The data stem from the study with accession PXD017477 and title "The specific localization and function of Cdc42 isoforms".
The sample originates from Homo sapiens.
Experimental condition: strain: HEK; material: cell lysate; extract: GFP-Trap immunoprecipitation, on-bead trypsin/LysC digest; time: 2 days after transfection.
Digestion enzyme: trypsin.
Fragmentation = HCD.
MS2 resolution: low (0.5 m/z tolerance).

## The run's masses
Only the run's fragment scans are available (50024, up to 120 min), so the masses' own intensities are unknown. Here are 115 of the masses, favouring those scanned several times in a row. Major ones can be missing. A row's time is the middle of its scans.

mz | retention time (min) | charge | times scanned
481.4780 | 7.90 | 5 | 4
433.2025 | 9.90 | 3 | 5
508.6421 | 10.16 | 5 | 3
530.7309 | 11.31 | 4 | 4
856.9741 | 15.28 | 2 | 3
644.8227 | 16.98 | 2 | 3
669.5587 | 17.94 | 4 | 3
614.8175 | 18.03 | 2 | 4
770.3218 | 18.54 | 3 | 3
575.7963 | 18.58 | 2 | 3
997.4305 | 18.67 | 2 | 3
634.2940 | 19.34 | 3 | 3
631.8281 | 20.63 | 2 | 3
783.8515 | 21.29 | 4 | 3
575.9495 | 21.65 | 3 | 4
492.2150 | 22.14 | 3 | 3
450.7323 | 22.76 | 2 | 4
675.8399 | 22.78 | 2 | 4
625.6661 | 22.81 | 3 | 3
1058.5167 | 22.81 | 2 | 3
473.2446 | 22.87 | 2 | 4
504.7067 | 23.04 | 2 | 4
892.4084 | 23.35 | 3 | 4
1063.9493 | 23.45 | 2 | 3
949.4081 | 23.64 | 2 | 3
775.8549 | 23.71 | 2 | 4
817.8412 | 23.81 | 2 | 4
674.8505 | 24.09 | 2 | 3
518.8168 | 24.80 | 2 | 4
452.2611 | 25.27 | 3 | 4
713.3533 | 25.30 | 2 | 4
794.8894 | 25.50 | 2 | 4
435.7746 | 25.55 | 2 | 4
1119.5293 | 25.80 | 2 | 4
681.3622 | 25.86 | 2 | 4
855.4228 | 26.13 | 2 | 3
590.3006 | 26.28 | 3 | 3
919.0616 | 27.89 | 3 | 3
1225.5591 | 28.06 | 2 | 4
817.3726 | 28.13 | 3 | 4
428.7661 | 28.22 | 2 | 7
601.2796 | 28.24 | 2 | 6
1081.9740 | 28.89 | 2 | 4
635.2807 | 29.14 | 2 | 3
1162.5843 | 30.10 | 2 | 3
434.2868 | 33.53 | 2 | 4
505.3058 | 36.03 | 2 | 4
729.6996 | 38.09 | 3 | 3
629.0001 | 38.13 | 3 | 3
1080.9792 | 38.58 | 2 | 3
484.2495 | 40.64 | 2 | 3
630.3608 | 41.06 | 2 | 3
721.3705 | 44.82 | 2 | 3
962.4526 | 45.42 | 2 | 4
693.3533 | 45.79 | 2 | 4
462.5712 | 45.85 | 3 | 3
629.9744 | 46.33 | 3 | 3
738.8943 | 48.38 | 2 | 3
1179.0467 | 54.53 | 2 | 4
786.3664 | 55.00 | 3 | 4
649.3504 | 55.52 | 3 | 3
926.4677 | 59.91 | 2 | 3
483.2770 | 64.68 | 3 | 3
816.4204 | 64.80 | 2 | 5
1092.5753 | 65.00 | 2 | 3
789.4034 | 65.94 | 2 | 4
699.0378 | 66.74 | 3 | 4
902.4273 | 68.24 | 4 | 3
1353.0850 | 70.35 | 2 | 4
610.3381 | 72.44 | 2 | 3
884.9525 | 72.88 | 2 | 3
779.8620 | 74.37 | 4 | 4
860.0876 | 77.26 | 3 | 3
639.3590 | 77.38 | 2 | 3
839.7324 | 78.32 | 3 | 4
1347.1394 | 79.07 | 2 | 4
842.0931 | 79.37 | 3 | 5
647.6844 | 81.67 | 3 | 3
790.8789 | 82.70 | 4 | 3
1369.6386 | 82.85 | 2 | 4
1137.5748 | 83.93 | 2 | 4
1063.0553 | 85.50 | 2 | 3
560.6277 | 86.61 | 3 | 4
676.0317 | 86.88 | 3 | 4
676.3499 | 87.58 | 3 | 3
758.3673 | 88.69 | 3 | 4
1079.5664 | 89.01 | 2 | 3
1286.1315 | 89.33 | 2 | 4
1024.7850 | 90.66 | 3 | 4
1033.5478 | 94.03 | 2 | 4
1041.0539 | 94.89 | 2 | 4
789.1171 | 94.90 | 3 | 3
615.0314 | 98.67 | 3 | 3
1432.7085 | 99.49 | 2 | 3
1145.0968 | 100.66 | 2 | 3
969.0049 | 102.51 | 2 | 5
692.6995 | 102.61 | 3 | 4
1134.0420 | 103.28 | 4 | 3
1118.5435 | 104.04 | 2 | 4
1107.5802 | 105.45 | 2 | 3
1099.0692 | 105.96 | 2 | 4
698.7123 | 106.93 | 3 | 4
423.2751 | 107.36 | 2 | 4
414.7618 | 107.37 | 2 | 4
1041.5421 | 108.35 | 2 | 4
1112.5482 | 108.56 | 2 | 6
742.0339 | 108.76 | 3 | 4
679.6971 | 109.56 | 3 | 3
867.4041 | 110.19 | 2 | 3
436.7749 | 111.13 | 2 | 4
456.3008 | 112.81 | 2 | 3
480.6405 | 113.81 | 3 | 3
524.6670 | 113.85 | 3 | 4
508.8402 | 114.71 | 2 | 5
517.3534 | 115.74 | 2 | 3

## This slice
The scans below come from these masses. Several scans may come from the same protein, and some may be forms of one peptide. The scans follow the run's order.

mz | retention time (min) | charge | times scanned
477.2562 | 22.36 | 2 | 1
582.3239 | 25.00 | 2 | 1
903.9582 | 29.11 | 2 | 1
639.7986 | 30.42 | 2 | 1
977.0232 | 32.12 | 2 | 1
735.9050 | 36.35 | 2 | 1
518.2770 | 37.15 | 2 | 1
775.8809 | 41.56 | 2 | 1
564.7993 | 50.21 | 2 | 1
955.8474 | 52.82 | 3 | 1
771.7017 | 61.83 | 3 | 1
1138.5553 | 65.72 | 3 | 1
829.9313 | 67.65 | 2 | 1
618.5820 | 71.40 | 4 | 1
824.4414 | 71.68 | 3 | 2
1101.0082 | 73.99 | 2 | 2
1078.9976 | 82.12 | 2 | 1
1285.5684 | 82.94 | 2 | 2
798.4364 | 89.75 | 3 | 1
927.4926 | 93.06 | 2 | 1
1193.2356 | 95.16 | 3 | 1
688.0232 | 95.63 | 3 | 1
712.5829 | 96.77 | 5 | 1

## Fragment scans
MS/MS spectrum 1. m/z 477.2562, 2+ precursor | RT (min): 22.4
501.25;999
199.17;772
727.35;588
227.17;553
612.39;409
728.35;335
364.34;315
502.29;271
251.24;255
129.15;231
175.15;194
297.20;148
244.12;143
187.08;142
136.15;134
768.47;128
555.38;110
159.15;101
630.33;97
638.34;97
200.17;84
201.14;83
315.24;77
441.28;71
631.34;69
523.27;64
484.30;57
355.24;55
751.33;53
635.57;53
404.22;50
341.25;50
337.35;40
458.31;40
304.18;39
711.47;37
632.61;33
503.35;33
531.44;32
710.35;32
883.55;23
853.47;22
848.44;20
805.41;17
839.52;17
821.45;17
Candidate: LLPEPGGDR 99%
Source protein: tRNA (guanosine(18)-2'-O)-methyltransferase TARBP1 (TARBP1, Q13395)
Fragment assignments: 175.15 -> y_1, 199.17 -> a_2, 227.17 -> b_2, 251.24 -> y_5++, 355.24 -> y_7-H2O++, 364.34 -> y_7++, 404.22 -> y_4, 484.30 -> y_5-NH3, 501.25 -> y_5, 502.29 -> y_5 M+1, 630.33 -> y_6, 710.35 -> y_7-NH3, 727.35 -> y_7, 728.35 -> y_7 M+1, 751.33 -> a_8

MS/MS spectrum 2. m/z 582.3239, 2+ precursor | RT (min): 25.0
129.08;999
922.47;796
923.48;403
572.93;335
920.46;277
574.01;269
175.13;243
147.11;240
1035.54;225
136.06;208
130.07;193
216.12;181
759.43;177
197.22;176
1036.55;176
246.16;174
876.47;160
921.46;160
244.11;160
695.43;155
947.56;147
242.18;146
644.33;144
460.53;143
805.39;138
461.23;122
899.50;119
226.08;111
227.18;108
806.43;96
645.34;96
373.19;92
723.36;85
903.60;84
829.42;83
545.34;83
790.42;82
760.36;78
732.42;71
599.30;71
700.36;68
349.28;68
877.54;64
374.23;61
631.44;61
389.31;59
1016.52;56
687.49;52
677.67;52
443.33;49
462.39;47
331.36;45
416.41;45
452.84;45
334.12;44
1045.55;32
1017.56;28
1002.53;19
Candidate: KIYDVEQLR 99%
Source protein: Ras GTPase-activating-like protein IQGAP3 (IQGAP3, Q86VI3)
Fragment assignments: 136.06 -> Y immonium, 175.13 -> y_1, 242.18 -> b_2, 416.41 -> y_3, 452.84 -> y_7-H2O++, 545.34 -> y_4, 572.93 -> precursor-H2O++, 644.33 -> y_5, 759.43 -> y_6, 760.36 -> y_6 M+1, 876.47 -> b_7, 877.54 -> b_7 M+1, 922.47 -> y_7, 923.48 -> y_7 M+1, 1035.54 -> y_8, 1036.55 -> y_8 M+1

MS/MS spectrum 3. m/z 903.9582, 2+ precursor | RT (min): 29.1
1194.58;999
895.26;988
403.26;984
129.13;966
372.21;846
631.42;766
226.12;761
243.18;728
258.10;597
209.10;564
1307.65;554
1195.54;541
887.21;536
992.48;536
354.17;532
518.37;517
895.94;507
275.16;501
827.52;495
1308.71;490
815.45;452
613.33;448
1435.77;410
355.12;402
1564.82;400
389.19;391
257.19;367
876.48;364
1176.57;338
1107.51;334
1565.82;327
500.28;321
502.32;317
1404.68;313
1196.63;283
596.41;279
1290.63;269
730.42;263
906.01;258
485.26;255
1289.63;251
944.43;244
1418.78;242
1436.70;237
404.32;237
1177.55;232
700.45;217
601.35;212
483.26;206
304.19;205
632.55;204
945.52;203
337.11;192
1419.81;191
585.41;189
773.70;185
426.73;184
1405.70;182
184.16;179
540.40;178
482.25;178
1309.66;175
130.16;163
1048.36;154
Candidate: NKEQLSDMMVLDKQK 99%
Source protein: Ras GTPase-activating-like protein IQGAP3 (IQGAP3, Q86VI3)
Fragment assignments: 129.13 -> y_1-H2O, 226.12 -> b_2-NH3, 243.18 -> b_2, 257.19 -> y_2-H2O, 275.16 -> y_2, 354.17 -> b_3-H2O, 372.21 -> b_3, 403.26 -> y_3, 404.32 -> y_3 M+1, 482.25 -> b_4-H2O, 483.26 -> b_4-NH3, 500.28 -> b_4, 518.37 -> y_4, 585.41 -> a_5, 596.41 -> b_5-NH3, 613.33 -> b_5, 631.42 -> y_5, 632.55 -> y_5 M+1, 700.45 -> b_6, 730.42 -> y_6, 815.45 -> b_7, 895.26 -> precursor-H2O++, 895.94 -> precursor-NH3++, 992.48 -> y_8, 1107.51 -> y_9, 1176.57 -> b_10, 1194.58 -> y_10, 1195.54 -> y_10 M+1, 1289.63 -> b_11, 1290.63 -> y_11-NH3, 1307.65 -> y_11, 1308.71 -> y_11 M+1, 1404.68 -> b_12, 1405.70 -> b_12 M+1, 1418.78 -> y_12-NH3, 1419.81 -> y_12-NH3 M+1, 1435.77 -> y_12, 1436.70 -> y_12 M+1, 1564.82 -> y_13, 1565.82 -> y_13 M+1

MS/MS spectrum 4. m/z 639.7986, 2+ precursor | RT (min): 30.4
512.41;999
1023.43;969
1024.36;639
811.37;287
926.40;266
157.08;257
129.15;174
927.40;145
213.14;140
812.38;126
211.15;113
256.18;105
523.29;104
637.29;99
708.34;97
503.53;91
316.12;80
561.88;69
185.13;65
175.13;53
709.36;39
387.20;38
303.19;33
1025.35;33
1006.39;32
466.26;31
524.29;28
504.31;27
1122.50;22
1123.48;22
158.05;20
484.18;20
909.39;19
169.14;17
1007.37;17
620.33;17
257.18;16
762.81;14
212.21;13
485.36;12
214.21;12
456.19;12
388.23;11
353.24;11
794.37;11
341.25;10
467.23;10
Candidate: GVVPDCANGYQR 90%
Source protein: Ras GTPase-activating-like protein IQGAP3 (IQGAP3, Q86VI3)
Fragment assignments: 129.15 -> a_2, 157.08 -> b_2, 175.13 -> y_1, 256.18 -> b_3, 303.19 -> y_2, 353.24 -> b_4, 466.26 -> y_3, 467.23 -> y_3 M+1, 512.41 -> y_9++, 523.29 -> y_4, 524.29 -> y_4 M+1, 561.88 -> y_10++, 637.29 -> y_5, 708.34 -> y_6, 709.36 -> y_6 M+1, 811.37 -> y_7, 812.38 -> y_7 M+1, 926.40 -> y_8, 927.40 -> y_8 M+1, 1006.39 -> y_9-NH3, 1007.37 -> y_9-NH3 M+1, 1023.43 -> y_9, 1024.36 -> y_9 M+1, 1122.50 -> y_10

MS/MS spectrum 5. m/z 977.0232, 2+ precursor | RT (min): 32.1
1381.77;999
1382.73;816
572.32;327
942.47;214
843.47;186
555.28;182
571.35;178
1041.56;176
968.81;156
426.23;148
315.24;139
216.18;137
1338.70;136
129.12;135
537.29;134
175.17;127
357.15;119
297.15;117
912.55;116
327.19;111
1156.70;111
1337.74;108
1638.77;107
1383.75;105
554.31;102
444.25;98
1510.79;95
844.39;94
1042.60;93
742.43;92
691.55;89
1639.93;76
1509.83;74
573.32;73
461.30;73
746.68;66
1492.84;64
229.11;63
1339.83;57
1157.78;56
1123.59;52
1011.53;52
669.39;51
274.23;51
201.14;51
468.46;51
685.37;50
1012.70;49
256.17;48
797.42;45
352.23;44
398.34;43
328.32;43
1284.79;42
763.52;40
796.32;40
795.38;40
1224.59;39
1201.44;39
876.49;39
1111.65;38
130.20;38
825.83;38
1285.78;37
Candidate: SKVEQPQDVVTGNPTVVR 99%
Source protein: Ras GTPase-activating-like protein IQGAP3 (IQGAP3, Q86VI3)
Fragment assignments: 175.17 -> y_1, 216.18 -> b_2, 256.17 -> y_2-H2O, 274.23 -> y_2, 297.15 -> b_3-H2O, 315.24 -> b_3, 426.23 -> b_4-H2O, 444.25 -> b_4, 554.31 -> b_5-H2O or y_5-NH3, 555.28 -> b_5-NH3, 571.35 -> y_5, 572.32 -> b_5, 573.32 -> b_5 M+1, 669.39 -> b_6, 685.37 -> y_6, 691.55 -> y_13++, 742.43 -> y_7, 797.42 -> b_7, 843.47 -> y_8, 844.39 -> y_8 M+1, 912.55 -> b_8, 942.47 -> y_9, 968.81 -> precursor-NH3++, 1011.53 -> b_9, 1041.56 -> y_10, 1042.60 -> y_10 M+1, 1156.70 -> y_11, 1157.78 -> y_11 M+1, 1284.79 -> y_12, 1285.78 -> y_12 M+1, 1381.77 -> y_13, 1492.84 -> y_14-NH3, 1509.83 -> y_14, 1638.77 -> y_15, 1639.93 -> y_15 M+1

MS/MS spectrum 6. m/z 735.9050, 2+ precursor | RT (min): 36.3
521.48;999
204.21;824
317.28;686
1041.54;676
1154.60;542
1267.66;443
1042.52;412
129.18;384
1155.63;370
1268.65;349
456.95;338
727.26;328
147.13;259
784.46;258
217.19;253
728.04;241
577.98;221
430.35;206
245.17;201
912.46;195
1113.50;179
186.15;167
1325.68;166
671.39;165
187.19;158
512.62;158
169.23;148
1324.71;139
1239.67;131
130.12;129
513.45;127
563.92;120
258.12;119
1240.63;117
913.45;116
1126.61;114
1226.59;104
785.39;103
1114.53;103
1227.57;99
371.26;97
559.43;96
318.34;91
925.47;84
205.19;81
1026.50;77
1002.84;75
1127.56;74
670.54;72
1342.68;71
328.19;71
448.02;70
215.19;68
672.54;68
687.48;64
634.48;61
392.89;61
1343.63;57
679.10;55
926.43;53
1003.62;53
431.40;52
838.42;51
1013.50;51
Candidate: NGRGQSALQEILGK 99%
Source protein: Ras GTPase-activating-like protein IQGAP3 (IQGAP3, Q86VI3)
Fragment assignments: 129.18 -> y_1-H2O, 147.13 -> y_1, 186.15 -> y_2-H2O, 204.21 -> y_2, 317.28 -> y_3, 328.19 -> b_3, 392.89 -> b_8++, 430.35 -> y_4, 431.40 -> y_4 M+1, 456.95 -> b_9++, 521.48 -> b_10++, 559.43 -> y_5, 577.98 -> b_11++, 634.48 -> b_12++, 671.39 -> b_7, 672.54 -> b_7 M+1, 679.10 -> y_13++, 687.48 -> y_6, 727.26 -> precursor-H2O++, 784.46 -> b_8, 785.39 -> b_8 M+1, 912.46 -> b_9, 913.45 -> b_9 M+1, 1013.50 -> a_10, 1041.54 -> b_10, 1042.52 -> b_10 M+1, 1126.61 -> y_11-NH3 or a_11, 1154.60 -> b_11, 1155.63 -> b_11 M+1, 1239.67 -> a_12, 1267.66 -> b_12, 1268.65 -> b_12 M+1, 1324.71 -> b_13

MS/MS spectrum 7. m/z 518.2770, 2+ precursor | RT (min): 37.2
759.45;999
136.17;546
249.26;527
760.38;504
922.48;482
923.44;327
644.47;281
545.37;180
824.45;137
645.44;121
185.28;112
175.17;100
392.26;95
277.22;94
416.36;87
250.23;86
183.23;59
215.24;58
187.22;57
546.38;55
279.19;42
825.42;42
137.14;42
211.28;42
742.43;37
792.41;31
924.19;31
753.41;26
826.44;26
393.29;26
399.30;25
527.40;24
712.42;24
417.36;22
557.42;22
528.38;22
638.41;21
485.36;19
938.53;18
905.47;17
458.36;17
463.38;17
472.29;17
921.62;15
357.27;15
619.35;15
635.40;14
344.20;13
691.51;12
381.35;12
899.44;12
Against scan 2, this peptide measures about 128.09 Da lighter. Shared peaks include scan 2's y_1, y_3, y_4, y_5, y_6 and y_7.
Candidate: IYDVEQLR 99%
Source protein: Ras GTPase-activating-like protein IQGAP3 (IQGAP3, Q86VI3)
Fragment assignments: 136.17 -> Y immonium, 175.17 -> y_1, 249.26 -> a_2, 277.22 -> b_2, 392.26 -> b_3, 393.29 -> b_3 M+1, 399.30 -> y_3-NH3, 416.36 -> y_3, 417.36 -> y_3 M+1, 527.40 -> y_4-H2O, 545.37 -> y_4, 546.38 -> y_4 M+1, 644.47 -> y_5, 645.44 -> y_5 M+1, 742.43 -> y_6-NH3, 759.45 -> y_6, 760.38 -> y_6 M+1, 922.48 -> y_7, 923.44 -> y_7 M+1

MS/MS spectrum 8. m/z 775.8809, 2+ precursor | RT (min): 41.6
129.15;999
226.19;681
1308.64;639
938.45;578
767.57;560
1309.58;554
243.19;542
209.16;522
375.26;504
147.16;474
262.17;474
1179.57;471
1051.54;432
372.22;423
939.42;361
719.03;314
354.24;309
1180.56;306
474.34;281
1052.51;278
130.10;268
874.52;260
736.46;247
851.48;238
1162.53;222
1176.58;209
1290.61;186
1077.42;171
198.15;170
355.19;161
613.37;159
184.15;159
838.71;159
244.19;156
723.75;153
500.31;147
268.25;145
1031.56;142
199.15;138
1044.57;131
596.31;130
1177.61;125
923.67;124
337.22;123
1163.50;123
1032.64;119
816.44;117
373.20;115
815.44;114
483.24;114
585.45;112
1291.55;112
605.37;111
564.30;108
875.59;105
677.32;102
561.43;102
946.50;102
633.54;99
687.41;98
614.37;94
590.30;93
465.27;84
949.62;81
Against scan 3, the neutral mass is about 256.15 Da lighter. The peaks in common include scan 3's b_2, b_3, b_4, b_5, b_7 and b_10. Shifted by that mass: scan 3's y_3 to 147.16 (y_1 here), y_4 to 262.17 (y_2 here), y_5 to 375.26 (y_3 here), y_6 to 474.34 (y_4 here), y_8 to 736.46 (y_6 here).
Candidate: NKEQLSDMMVLDK 99%
Source protein: Ras GTPase-activating-like protein IQGAP3 (IQGAP3, Q86VI3)
Fragment assignments: 129.15 -> y_1-H2O, 147.16 -> y_1, 226.19 -> b_2-NH3, 243.19 -> b_2, 262.17 -> y_2, 354.24 -> b_3-H2O, 372.22 -> b_3, 373.20 -> b_3 M+1, 375.26 -> y_3, 474.34 -> y_4, 483.24 -> b_4-NH3, 500.31 -> b_4, 585.45 -> a_5, 590.30 -> y_10++, 596.31 -> b_5-NH3, 605.37 -> y_5, 613.37 -> b_5, 719.03 -> y_12++, 736.46 -> y_6, 815.44 -> b_7, 851.48 -> y_7, 938.45 -> y_8, 939.42 -> y_8 M+1, 946.50 -> b_8, 1051.54 -> y_9, 1052.51 -> y_9 M+1, 1077.42 -> b_9, 1176.58 -> b_10, 1177.61 -> b_10 M+1, 1179.57 -> y_10, 1180.56 -> y_10 M+1, 1290.61 -> y_11-H2O, 1291.55 -> y_11-H2O M+1, 1308.64 -> y_11, 1309.58 -> y_11 M+1

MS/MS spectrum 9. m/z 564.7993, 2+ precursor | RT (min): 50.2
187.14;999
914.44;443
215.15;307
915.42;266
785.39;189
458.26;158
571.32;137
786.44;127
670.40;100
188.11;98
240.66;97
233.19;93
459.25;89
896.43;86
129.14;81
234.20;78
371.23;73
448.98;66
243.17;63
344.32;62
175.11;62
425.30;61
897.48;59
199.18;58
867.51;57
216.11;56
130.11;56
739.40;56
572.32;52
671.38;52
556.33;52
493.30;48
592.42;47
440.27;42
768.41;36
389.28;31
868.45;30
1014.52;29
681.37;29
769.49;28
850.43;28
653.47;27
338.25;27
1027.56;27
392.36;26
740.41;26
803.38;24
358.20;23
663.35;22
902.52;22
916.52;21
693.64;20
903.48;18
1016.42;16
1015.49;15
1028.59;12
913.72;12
Candidate: WLGTRGDPAR 90%
Source protein: Uncharacterized protein C6orf141 (C6orf141, Q5SZD1)
Fragment assignments: 175.11 -> y_1, 458.26 -> y_4 or b_4, 768.41 -> b_7-H2O

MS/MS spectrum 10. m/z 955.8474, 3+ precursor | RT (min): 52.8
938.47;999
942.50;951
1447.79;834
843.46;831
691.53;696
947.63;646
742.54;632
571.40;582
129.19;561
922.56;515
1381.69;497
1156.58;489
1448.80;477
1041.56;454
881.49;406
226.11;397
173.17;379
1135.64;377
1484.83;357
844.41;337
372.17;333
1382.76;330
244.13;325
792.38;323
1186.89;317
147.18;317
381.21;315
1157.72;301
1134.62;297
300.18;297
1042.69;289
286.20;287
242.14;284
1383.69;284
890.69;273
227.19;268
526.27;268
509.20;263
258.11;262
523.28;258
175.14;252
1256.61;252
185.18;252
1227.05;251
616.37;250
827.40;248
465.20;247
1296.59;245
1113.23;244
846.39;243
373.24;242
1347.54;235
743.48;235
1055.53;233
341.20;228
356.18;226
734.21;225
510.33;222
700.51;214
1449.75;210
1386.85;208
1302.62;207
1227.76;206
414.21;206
Compared with scan 5, this peptide measures about 912.49 Da heavier. Recurring here: that scan's y_5, y_7, y_8, y_9, y_10, y_11, y_13 and y_13++. Shifted by that mass: scan 5's b_3 to 1227.76 (b_11 here), b_5 to 1484.83 (b_13 here).
Candidate: TALQEEIKSKVEQPQDVVTGNPTVVR 99%
Source protein: Ras GTPase-activating-like protein IQGAP3 (IQGAP3, Q86VI3)
Fragment assignments: 173.17 -> b_2, 175.14 -> y_1, 258.11 -> a_3, 286.20 -> b_3, 356.18 -> y_3-NH3, 373.24 -> y_3, 414.21 -> b_4, 526.27 -> b_5-NH3, 571.40 -> y_5, 691.53 -> y_13++, 742.54 -> y_7, 743.48 -> y_7 M+1, 843.46 -> y_8, 844.41 -> y_8 M+1, 846.39 -> b_15-H2O++, 942.50 -> y_9, 1041.56 -> y_10, 1042.69 -> y_10 M+1, 1156.58 -> y_11, 1157.72 -> y_11 M+1, 1227.05 -> y_22++, 1227.76 -> b_11, 1296.59 -> b_24++, 1347.54 -> y_24++, 1381.69 -> y_13, 1484.83 -> b_13

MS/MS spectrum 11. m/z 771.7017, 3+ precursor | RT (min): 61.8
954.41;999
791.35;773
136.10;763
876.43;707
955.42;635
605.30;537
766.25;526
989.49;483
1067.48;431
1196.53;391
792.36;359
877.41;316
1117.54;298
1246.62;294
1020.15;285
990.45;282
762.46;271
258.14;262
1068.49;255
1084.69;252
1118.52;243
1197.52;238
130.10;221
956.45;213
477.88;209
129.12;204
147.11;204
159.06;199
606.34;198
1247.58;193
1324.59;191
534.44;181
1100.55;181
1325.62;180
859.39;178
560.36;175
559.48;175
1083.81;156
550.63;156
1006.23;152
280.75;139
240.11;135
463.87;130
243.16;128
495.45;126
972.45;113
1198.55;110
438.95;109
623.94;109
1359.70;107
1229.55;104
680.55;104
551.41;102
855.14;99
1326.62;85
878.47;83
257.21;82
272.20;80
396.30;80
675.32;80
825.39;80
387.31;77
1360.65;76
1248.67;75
Candidate: RDFADWYLEQLNSDREQK 99%
Source protein: Ras GTPase-activating-like protein IQGAP3 (IQGAP3, Q86VI3)
Fragment assignments: 129.12 -> a_1 or y_1-H2O, 130.10 -> y_1-NH3, 136.10 -> Y immonium, 147.11 -> y_1, 159.06 -> W immonium, 257.21 -> y_2-H2O, 258.14 -> y_2-NH3, 272.20 -> b_2, 280.75 -> y_4++, 396.30 -> b_6++, 438.95 -> y_7++, 477.88 -> b_7++, 495.45 -> y_8++, 534.44 -> b_8++, 559.48 -> y_9++, 560.36 -> y_4, 605.30 -> b_5, 606.34 -> b_5 M+1, 623.94 -> y_10++, 675.32 -> y_5, 680.55 -> y_11++, 762.46 -> y_6, 791.35 -> b_6, 792.36 -> b_6 M+1, 855.14 -> y_13++, 859.39 -> y_7-NH3, 876.43 -> y_7, 954.41 -> b_7, 972.45 -> y_8-NH3, 989.49 -> y_8, 990.45 -> y_8 M+1, 1020.15 -> b_16++, 1067.48 -> b_8, 1068.49 -> b_8 M+1, 1100.55 -> y_9-NH3, 1117.54 -> y_9, 1118.52 -> y_9 M+1, 1196.53 -> b_9, 1197.52 -> b_9 M+1, 1229.55 -> y_10-NH3, 1246.62 -> y_10, 1247.58 -> y_10 M+1, 1324.59 -> b_10, 1325.62 -> b_10 M+1, 1359.70 -> y_11, 1360.65 -> y_11 M+1

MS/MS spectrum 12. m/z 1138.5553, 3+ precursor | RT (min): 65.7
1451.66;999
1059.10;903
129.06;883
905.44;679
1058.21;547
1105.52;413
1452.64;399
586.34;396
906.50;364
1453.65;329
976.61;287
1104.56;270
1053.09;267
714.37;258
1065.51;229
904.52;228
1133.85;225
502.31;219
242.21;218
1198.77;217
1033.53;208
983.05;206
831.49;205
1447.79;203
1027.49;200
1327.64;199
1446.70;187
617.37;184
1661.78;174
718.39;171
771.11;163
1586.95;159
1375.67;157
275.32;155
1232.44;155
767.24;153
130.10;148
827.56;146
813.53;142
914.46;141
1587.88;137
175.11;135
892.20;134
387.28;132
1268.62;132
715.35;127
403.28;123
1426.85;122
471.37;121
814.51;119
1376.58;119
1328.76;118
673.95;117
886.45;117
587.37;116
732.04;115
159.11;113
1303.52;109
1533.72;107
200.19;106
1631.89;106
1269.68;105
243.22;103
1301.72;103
Candidate: LKPGDWSQQDIGTNLVEADNQAEWTDVQKK 99%
Source protein: tRNA (guanosine(18)-2'-O)-methyltransferase TARBP1 (TARBP1, Q13395)
Fragment assignments: 129.06 -> y_1-H2O, 159.11 -> W immonium, 242.21 -> b_2, 275.32 -> y_2, 403.28 -> y_3, 502.31 -> y_4, 617.37 -> y_5, 673.95 -> y_11++, 718.39 -> y_6, 771.11 -> b_14++, 827.56 -> b_15++, 831.49 -> y_14++, 886.45 -> y_7-H2O, 904.52 -> y_7, 1033.53 -> y_8, 1058.21 -> y_28+++, 1104.56 -> y_9, 1268.62 -> b_11, 1269.68 -> b_11 M+1, 1426.85 -> b_13, 1447.79 -> b_26-H2O++, 1586.95 -> y_28++, 1661.78 -> y_14

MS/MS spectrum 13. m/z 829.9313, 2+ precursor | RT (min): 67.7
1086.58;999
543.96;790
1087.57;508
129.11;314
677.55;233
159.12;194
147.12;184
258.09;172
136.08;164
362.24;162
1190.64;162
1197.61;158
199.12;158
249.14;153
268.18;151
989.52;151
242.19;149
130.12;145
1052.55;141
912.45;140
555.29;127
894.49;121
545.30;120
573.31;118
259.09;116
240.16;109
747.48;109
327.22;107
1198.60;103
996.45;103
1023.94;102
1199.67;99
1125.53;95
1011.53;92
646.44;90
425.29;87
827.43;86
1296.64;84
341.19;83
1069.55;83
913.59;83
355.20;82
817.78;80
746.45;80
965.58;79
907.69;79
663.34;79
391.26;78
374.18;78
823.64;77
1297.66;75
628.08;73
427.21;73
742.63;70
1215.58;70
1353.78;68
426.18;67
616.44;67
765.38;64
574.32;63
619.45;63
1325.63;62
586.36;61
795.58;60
Candidate: AFSPGLPPQSCSLNLK 90%
Source protein: Acyl-coenzyme A diphosphatase FITM2 (FITM2, Q8N6M3)
Fragment assignments: 129.11 -> y_1-H2O, 147.12 -> y_1, 242.19 -> y_2-H2O, 374.18 -> y_3, 543.96 -> y_10++, 545.30 -> a_6, 555.29 -> b_6-H2O, 573.31 -> b_6, 677.55 -> y_13++ or y_6, 746.45 -> y_7-H2O, 747.48 -> y_7-NH3, 965.58 -> b_10-NH3, 989.52 -> y_9, 1069.55 -> y_10-NH3, 1086.58 -> y_10, 1087.57 -> y_10 M+1, 1199.67 -> y_11, 1353.78 -> y_13

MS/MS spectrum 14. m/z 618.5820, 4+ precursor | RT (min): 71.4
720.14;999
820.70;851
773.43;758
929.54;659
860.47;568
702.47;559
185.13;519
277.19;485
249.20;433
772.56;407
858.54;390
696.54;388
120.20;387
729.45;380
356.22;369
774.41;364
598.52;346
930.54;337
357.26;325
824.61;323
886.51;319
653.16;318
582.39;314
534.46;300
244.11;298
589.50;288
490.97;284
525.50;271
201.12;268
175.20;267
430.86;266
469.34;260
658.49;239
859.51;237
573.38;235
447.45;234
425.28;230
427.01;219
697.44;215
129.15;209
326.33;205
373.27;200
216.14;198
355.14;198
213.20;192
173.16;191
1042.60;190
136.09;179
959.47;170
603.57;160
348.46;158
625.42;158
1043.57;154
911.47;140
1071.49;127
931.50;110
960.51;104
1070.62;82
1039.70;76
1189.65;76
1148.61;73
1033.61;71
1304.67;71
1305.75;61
Candidate: RFAHLLNQSQQDFLAEAELLK 99%
Source protein: Ras GTPase-activating-like protein IQGAP3 (IQGAP3, Q86VI3)
Fragment assignments: 120.20 -> F immonium, 129.15 -> a_1 or y_1-H2O, 355.14 -> y_3-H2O, 373.27 -> y_3, 427.01 -> b_7++, 490.97 -> b_8++, 534.46 -> b_9++, 573.38 -> y_5, 589.50 -> b_10-H2O++, 598.52 -> b_10++, 625.42 -> b_5, 702.47 -> y_6, 720.14 -> b_12++, 772.56 -> y_20+++, 773.43 -> y_7, 774.41 -> y_7 M+1, 886.51 -> y_8, 1033.61 -> y_9, 1039.70 -> a_9, 1148.61 -> y_10

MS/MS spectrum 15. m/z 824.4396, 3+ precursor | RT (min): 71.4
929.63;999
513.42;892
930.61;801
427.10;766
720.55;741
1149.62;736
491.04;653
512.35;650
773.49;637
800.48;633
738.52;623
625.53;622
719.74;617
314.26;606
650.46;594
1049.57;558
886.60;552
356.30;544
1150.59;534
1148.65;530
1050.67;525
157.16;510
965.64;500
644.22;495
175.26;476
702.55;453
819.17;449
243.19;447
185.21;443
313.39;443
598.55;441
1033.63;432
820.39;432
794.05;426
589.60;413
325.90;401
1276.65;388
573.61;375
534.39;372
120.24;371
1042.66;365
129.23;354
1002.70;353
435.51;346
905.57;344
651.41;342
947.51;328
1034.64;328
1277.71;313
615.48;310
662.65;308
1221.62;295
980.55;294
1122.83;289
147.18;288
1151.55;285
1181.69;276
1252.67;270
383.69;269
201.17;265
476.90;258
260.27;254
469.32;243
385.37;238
Same neutral mass as scan 14, at another charge and at about the same time. Recurring here: scan 14's b_8++, b_9++, b_10++, y_6, y_7, y_8, y_9 and y_10.
Candidate: RFAHLLNQSQQDFLAEAELLK 99%
Source protein: Ras GTPase-activating-like protein IQGAP3 (IQGAP3, Q86VI3)
Fragment assignments: 120.24 -> F immonium, 129.23 -> a_1, 147.18 -> y_1, 260.27 -> y_2, 313.39 -> b_5++, 427.10 -> b_7++, 491.04 -> b_8++, 512.35 -> b_4, 534.39 -> b_9++, 598.55 -> b_10++, 625.53 -> b_5, 662.65 -> b_11++, 702.55 -> y_6, 738.52 -> b_6, 773.49 -> y_7, 886.60 -> y_8, 980.55 -> b_8 or y_17++, 1033.63 -> y_9, 1034.64 -> y_9 M+1, 1148.65 -> y_10, 1276.65 -> y_11, 1277.71 -> y_11 M+1

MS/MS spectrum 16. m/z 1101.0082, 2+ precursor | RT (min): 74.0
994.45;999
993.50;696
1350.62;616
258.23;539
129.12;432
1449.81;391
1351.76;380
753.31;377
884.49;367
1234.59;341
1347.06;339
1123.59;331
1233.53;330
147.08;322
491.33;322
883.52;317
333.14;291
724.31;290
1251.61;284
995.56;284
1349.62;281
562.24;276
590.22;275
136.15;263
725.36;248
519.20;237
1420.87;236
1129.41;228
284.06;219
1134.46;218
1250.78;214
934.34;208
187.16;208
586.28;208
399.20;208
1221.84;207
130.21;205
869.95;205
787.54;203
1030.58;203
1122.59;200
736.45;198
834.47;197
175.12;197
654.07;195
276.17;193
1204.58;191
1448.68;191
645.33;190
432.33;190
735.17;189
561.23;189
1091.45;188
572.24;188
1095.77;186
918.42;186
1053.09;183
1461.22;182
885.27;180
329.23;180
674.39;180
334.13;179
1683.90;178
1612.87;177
Candidate: DGSCGVAYVVQEPGDYEVSVK 90%
Source protein: Filamin-A (FLNA, P21333)
Fragment assignments: 129.12 -> y_1-H2O, 136.15 -> Y immonium, 147.08 -> y_1, 333.14 -> y_3, 432.33 -> y_4, 519.20 -> b_6, 561.23 -> y_5, 562.24 -> a_7, 572.24 -> b_7-H2O, 590.22 -> b_7, 724.31 -> y_6, 735.17 -> b_8-H2O, 753.31 -> b_8, 993.50 -> y_9, 1122.59 -> y_10, 1233.53 -> y_11-NH3, 1349.62 -> y_12, 1448.68 -> y_13

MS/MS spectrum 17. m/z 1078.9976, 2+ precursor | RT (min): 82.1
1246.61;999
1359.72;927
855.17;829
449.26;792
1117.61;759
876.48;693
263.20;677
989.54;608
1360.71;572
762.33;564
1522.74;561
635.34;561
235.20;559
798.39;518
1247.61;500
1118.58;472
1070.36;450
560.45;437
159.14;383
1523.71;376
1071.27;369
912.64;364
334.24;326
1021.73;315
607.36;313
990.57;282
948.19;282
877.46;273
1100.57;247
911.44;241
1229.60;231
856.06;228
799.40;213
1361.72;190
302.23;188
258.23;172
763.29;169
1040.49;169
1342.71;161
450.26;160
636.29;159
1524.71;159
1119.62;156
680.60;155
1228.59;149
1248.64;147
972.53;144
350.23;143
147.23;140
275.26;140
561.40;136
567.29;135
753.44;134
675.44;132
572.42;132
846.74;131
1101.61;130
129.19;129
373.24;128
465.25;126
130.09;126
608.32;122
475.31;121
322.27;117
Compared with scan 11, this peptide measures about 156.10 Da lighter. Shared peaks include scan 11's y_5, y_7, y_8, y_9, y_10, y_11, y_11++ and y_13++. Shifted by that mass: scan 11's b_5 to 449.26 (b_4 here), b_6 to 635.34 (b_5 here), b_7 to 798.39 (b_6 here), b_8 to 911.44 (b_7 here), b_9 to 1040.49 (b_8 here).
Candidate: DFADWYLEQLNSDREQK 99%
Source protein: Ras GTPase-activating-like protein IQGAP3 (IQGAP3, Q86VI3)
Fragment assignments: 129.19 -> y_1-H2O, 147.23 -> y_1, 159.14 -> W immonium, 235.20 -> a_2, 258.23 -> y_2-NH3, 263.20 -> b_2, 275.26 -> y_2, 334.24 -> b_3, 449.26 -> b_4, 450.26 -> b_4 M+1, 560.45 -> y_4, 561.40 -> y_4 M+1, 635.34 -> b_5, 636.29 -> b_5 M+1, 675.44 -> y_5, 680.60 -> y_11++, 762.33 -> y_6 or y_12++, 798.39 -> b_6, 799.40 -> b_6 M+1, 855.17 -> y_13++, 876.48 -> y_7, 877.46 -> y_7 M+1, 911.44 -> b_7, 912.64 -> y_14++, 948.19 -> y_15++, 972.53 -> y_8-NH3, 989.54 -> y_8, 990.57 -> y_8 M+1, 1021.73 -> y_16++, 1040.49 -> b_8, 1070.36 -> precursor-H2O++, 1100.57 -> y_9-NH3, 1101.61 -> y_9-NH3 M+1, 1117.61 -> y_9, 1118.58 -> y_9 M+1, 1228.59 -> y_10-H2O, 1229.60 -> y_10-NH3, 1246.61 -> y_10, 1247.61 -> y_10 M+1, 1342.71 -> y_11-NH3, 1359.72 -> y_11, 1360.71 -> y_11 M+1, 1522.74 -> y_12, 1523.71 -> y_12 M+1

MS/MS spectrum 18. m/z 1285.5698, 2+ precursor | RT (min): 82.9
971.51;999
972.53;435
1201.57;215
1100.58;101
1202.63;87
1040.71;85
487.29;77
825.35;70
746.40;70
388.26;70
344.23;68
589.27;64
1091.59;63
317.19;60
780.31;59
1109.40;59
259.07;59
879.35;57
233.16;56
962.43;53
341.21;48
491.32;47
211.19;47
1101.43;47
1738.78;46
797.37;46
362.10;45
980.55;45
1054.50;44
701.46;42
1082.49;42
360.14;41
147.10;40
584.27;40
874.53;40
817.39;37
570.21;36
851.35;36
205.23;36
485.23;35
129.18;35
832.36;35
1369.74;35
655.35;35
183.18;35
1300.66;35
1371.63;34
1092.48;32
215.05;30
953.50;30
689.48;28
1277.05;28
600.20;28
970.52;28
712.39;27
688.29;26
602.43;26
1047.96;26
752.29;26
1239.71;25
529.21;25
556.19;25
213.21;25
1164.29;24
Candidate: not identified

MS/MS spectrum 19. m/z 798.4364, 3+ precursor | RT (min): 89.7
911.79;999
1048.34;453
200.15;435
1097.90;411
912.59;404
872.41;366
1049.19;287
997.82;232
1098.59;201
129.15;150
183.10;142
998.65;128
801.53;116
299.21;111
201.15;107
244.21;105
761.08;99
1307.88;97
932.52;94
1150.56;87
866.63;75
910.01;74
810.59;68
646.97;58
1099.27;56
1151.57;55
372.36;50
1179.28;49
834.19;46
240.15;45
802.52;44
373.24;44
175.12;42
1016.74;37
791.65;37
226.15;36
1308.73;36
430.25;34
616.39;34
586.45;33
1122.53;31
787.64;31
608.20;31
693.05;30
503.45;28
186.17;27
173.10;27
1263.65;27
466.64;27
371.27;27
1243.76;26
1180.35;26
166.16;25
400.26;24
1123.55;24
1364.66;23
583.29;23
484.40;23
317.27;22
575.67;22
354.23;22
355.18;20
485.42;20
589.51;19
Candidate: AQVTGDPGAVLWLEEIRQGVVR 90%
Source protein: Ras GTPase-activating-like protein IQGAP3 (IQGAP3, Q86VI3)
Fragment assignments: 175.12 -> y_1, 183.10 -> b_2-NH3, 200.15 -> b_2, 299.21 -> b_3, 400.26 -> b_4, 430.25 -> y_4, 810.59 -> y_7-NH3, 911.79 -> y_16++, 997.82 -> y_18++, 1048.34 -> y_19++, 1097.90 -> y_20++

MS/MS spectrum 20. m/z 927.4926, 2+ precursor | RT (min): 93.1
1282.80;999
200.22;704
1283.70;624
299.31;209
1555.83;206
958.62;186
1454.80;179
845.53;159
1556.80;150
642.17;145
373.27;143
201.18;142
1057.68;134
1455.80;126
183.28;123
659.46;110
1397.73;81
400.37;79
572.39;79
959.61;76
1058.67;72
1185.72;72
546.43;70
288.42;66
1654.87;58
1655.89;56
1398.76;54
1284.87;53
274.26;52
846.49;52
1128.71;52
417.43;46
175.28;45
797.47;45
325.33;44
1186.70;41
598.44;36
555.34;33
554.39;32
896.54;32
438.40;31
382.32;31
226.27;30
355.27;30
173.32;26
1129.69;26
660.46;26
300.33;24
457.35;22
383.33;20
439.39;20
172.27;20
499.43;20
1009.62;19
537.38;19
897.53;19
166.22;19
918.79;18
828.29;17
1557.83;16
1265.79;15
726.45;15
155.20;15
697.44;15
Compared with scan 19, the neutral mass is about 539.32 Da lighter. Shared peaks include scan 19's b_2, b_3 and y_1. Moved by the same mass, divided by the ion's charge: scan 19's y_16++ to 642.17 (y_11++ here).
Candidate: AQVTGDPGAVLWLEEIR 99%
Source protein: Ras GTPase-activating-like protein IQGAP3 (IQGAP3, Q86VI3)
Fragment assignments: 172.27 -> a_2, 175.28 -> y_1, 183.28 -> b_2-NH3, 200.22 -> b_2, 288.42 -> y_2, 299.31 -> b_3, 382.32 -> b_4-H2O, 417.43 -> y_3, 457.35 -> b_5, 546.43 -> y_4, 554.39 -> b_6-H2O, 555.34 -> b_6-NH3, 572.39 -> b_6, 642.17 -> y_11++, 659.46 -> y_5, 660.46 -> y_5 M+1, 726.45 -> b_8, 797.47 -> b_9, 845.53 -> y_6, 846.49 -> y_6 M+1, 896.54 -> b_10, 897.53 -> b_10 M+1, 958.62 -> y_7, 959.61 -> y_7 M+1, 1009.62 -> b_11, 1057.68 -> y_8, 1058.67 -> y_8 M+1, 1128.71 -> y_9, 1129.69 -> y_9 M+1, 1185.72 -> y_10, 1186.70 -> y_10 M+1, 1265.79 -> y_11-NH3, 1282.80 -> y_11, 1283.70 -> y_11 M+1, 1397.73 -> y_12, 1398.76 -> y_12 M+1, 1454.80 -> y_13, 1455.80 -> y_13 M+1, 1555.83 -> y_14, 1556.80 -> y_14 M+1, 1654.87 -> y_15, 1655.89 -> y_15 M+1

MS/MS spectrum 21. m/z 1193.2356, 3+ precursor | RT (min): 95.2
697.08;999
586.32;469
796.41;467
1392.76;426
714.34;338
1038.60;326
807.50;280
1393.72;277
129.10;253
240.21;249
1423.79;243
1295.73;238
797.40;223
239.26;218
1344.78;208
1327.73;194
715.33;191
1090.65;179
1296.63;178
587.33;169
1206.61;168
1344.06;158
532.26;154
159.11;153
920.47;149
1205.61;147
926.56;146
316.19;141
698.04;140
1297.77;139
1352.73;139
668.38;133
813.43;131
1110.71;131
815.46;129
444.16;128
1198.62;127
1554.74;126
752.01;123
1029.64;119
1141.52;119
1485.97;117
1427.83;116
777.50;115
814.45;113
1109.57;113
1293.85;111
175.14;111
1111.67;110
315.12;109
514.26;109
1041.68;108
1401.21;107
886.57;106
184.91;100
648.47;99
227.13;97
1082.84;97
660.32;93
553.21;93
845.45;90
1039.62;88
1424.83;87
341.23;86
Candidate: DGTAYYFHLQTFQGIWEQPPGCPLNTSHLTR 90%
Source protein: Ras GTPase-activating-like protein IQGAP3 (IQGAP3, Q86VI3)
Fragment assignments: 159.11 -> W immonium, 175.14 -> y_1, 648.47 -> y_12++, 697.08 -> y_13++, 714.34 -> y_6, 715.33 -> y_6 M+1, 815.46 -> b_14++, 1029.64 -> b_17++, 1038.60 -> y_9, 1039.62 -> y_9 M+1, 1141.52 -> y_10, 1198.62 -> y_11, 1295.73 -> y_12, 1296.63 -> y_12 M+1, 1392.76 -> y_13, 1393.72 -> y_13 M+1, 1423.79 -> b_25-H2O++, 1554.74 -> b_13-H2O

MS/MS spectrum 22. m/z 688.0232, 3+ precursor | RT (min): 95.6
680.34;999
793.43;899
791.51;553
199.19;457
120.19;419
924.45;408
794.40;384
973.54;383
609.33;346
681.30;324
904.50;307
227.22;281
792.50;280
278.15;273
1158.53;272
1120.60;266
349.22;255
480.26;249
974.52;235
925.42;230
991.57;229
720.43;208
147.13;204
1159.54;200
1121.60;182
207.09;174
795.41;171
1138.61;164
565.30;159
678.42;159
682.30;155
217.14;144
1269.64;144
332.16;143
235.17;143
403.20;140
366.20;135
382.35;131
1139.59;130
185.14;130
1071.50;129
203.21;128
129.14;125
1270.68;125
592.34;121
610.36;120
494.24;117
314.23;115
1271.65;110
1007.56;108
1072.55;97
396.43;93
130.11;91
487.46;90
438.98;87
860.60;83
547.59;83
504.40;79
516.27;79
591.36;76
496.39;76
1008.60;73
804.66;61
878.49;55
Candidate: LLVEHQAISFMLAEMAMK 99%
Source protein: Medium-chain specific acyl-CoA dehydrogenase, mitochondrial (ACADM, P11310)
Fragment assignments: 120.19 -> F immonium, 129.14 -> y_1-H2O, 147.13 -> y_1, 199.19 -> a_2, 227.22 -> b_2, 278.15 -> y_2, 332.16 -> y_3-NH3, 349.22 -> y_3, 396.43 -> b_7++, 480.26 -> y_4, 487.46 -> b_9-H2O++, 496.39 -> b_9++, 591.36 -> y_5-H2O, 592.34 -> b_5, 609.33 -> y_5, 610.36 -> y_5 M+1, 680.34 -> y_6, 681.30 -> y_6 M+1, 720.43 -> b_6, 791.51 -> b_7, 792.50 -> b_7 M+1, 793.43 -> y_7, 794.40 -> y_7 M+1, 804.66 -> y_14++, 904.50 -> b_8, 924.45 -> y_8, 925.42 -> y_8 M+1, 973.54 -> b_9-H2O, 974.52 -> b_9-H2O M+1, 991.57 -> b_9, 1071.50 -> y_9, 1072.55 -> y_9 M+1, 1120.60 -> b_10-H2O, 1121.60 -> b_10-H2O M+1, 1138.61 -> b_10, 1139.59 -> b_10 M+1, 1158.53 -> y_10, 1159.54 -> y_10 M+1, 1269.64 -> b_11, 1270.68 -> b_11 M+1

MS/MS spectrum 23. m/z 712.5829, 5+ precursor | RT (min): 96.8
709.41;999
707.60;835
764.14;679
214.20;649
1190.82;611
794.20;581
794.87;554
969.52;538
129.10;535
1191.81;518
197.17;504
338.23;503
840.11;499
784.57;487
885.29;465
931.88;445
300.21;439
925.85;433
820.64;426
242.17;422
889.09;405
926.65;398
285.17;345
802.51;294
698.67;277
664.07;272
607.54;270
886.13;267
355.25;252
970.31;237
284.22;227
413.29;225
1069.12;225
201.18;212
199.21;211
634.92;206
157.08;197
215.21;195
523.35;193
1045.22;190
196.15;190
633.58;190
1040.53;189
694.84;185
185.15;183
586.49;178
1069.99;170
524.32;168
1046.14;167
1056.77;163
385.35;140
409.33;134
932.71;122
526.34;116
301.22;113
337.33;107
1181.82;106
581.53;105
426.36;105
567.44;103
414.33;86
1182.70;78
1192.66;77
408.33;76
Candidate: QLLADIIQFHPGDTLKEILSLSASREQEAAHK 99%
Source protein: Ras GTPase-activating-like protein IQGAP3 (IQGAP3, Q86VI3)
Fragment assignments: 129.10 -> y_1-H2O, 214.20 -> a_2, 242.17 -> b_2, 284.22 -> y_2, 337.33 -> b_3-H2O or y_3-H2O, 338.23 -> b_3-NH3 or y_3-NH3, 355.25 -> y_3 or b_3, 409.33 -> b_4-NH3 or y_4-NH3, 426.36 -> b_4 or y_4, 523.35 -> b_5-H2O, 607.54 -> y_11++, 664.07 -> y_12++, 707.60 -> y_13++, 764.14 -> y_14++, 794.20 -> y_22+++, 820.64 -> y_15++, 840.11 -> y_23+++, 885.29 -> y_16++, 889.09 -> y_24+++, 931.88 -> y_25+++, 969.52 -> y_26+++, 1045.22 -> y_28+++ or b_28+++, 1069.12 -> y_29+++ or b_29+++, 1181.82 -> y_22-H2O++, 1190.82 -> y_22++

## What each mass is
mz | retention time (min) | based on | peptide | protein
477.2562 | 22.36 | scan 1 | LLPEPGGDR | TARBP1
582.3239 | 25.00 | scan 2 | KIYDVEQLR | IQGAP3
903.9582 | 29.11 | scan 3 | NKEQLSDMMVLDKQK | IQGAP3
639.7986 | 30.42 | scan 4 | GVVPDCANGYQR | IQGAP3
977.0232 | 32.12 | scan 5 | SKVEQPQDVVTGNPTVVR | IQGAP3
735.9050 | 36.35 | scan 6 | NGRGQSALQEILGK | IQGAP3
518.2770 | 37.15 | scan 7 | IYDVEQLR | IQGAP3
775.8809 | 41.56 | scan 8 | NKEQLSDMMVLDK | IQGAP3
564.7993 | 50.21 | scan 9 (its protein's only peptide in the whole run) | WLGTRGDPAR | C6orf141 (rests on one peptide)
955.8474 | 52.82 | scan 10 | TALQEEIKSKVEQPQDVVTGNPTVVR | IQGAP3
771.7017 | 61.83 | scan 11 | RDFADWYLEQLNSDREQK | IQGAP3
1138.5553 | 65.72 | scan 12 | LKPGDWSQQDIGTNLVEADNQAEWTDVQKK | TARBP1
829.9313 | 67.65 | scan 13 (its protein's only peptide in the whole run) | AFSPGLPPQSCSLNLK | FITM2 (rests on one peptide)
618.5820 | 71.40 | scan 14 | RFAHLLNQSQQDFLAEAELLK | IQGAP3
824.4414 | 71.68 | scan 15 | RFAHLLNQSQQDFLAEAELLK | IQGAP3
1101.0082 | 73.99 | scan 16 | DGSCGVAYVVQEPGDYEVSVK | FLNA
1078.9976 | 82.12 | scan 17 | DFADWYLEQLNSDREQK | IQGAP3
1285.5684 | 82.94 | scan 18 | unknown | -
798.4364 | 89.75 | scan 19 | AQVTGDPGAVLWLEEIRQGVVR | IQGAP3
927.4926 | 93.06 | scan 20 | AQVTGDPGAVLWLEEIR | IQGAP3
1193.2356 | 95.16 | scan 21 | DGTAYYFHLQTFQGIWEQPPGCPLNTSHLTR | IQGAP3
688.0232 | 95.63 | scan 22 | LLVEHQAISFMLAEMAMK | ACADM
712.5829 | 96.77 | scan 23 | QLLADIIQFHPGDTLKEILSLSASREQEAAHK | IQGAP3

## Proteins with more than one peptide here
- Scans 1 and 12: 2 peptides of tRNA (guanosine(18)-2'-O)-methyltransferase TARBP1 (TARBP1, Q13395). These scans cover residues 240-248 and 1404-1433 of its 1621 residues.
- Scans 2, 3, 4, 5, 6, 7, 8, 10, 11, 14, 15, 17, 19, 20, 21 and 23: 15 peptides of Ras GTPase-activating-like protein IQGAP3 (IQGAP3, Q86VI3). These scans cover residues 84-92, 328-345, 577-598, 641-652, 677-707, 856-876, 926-940, 1012-1037, 1045-1058 and 1371-1402 of its 1631 residues.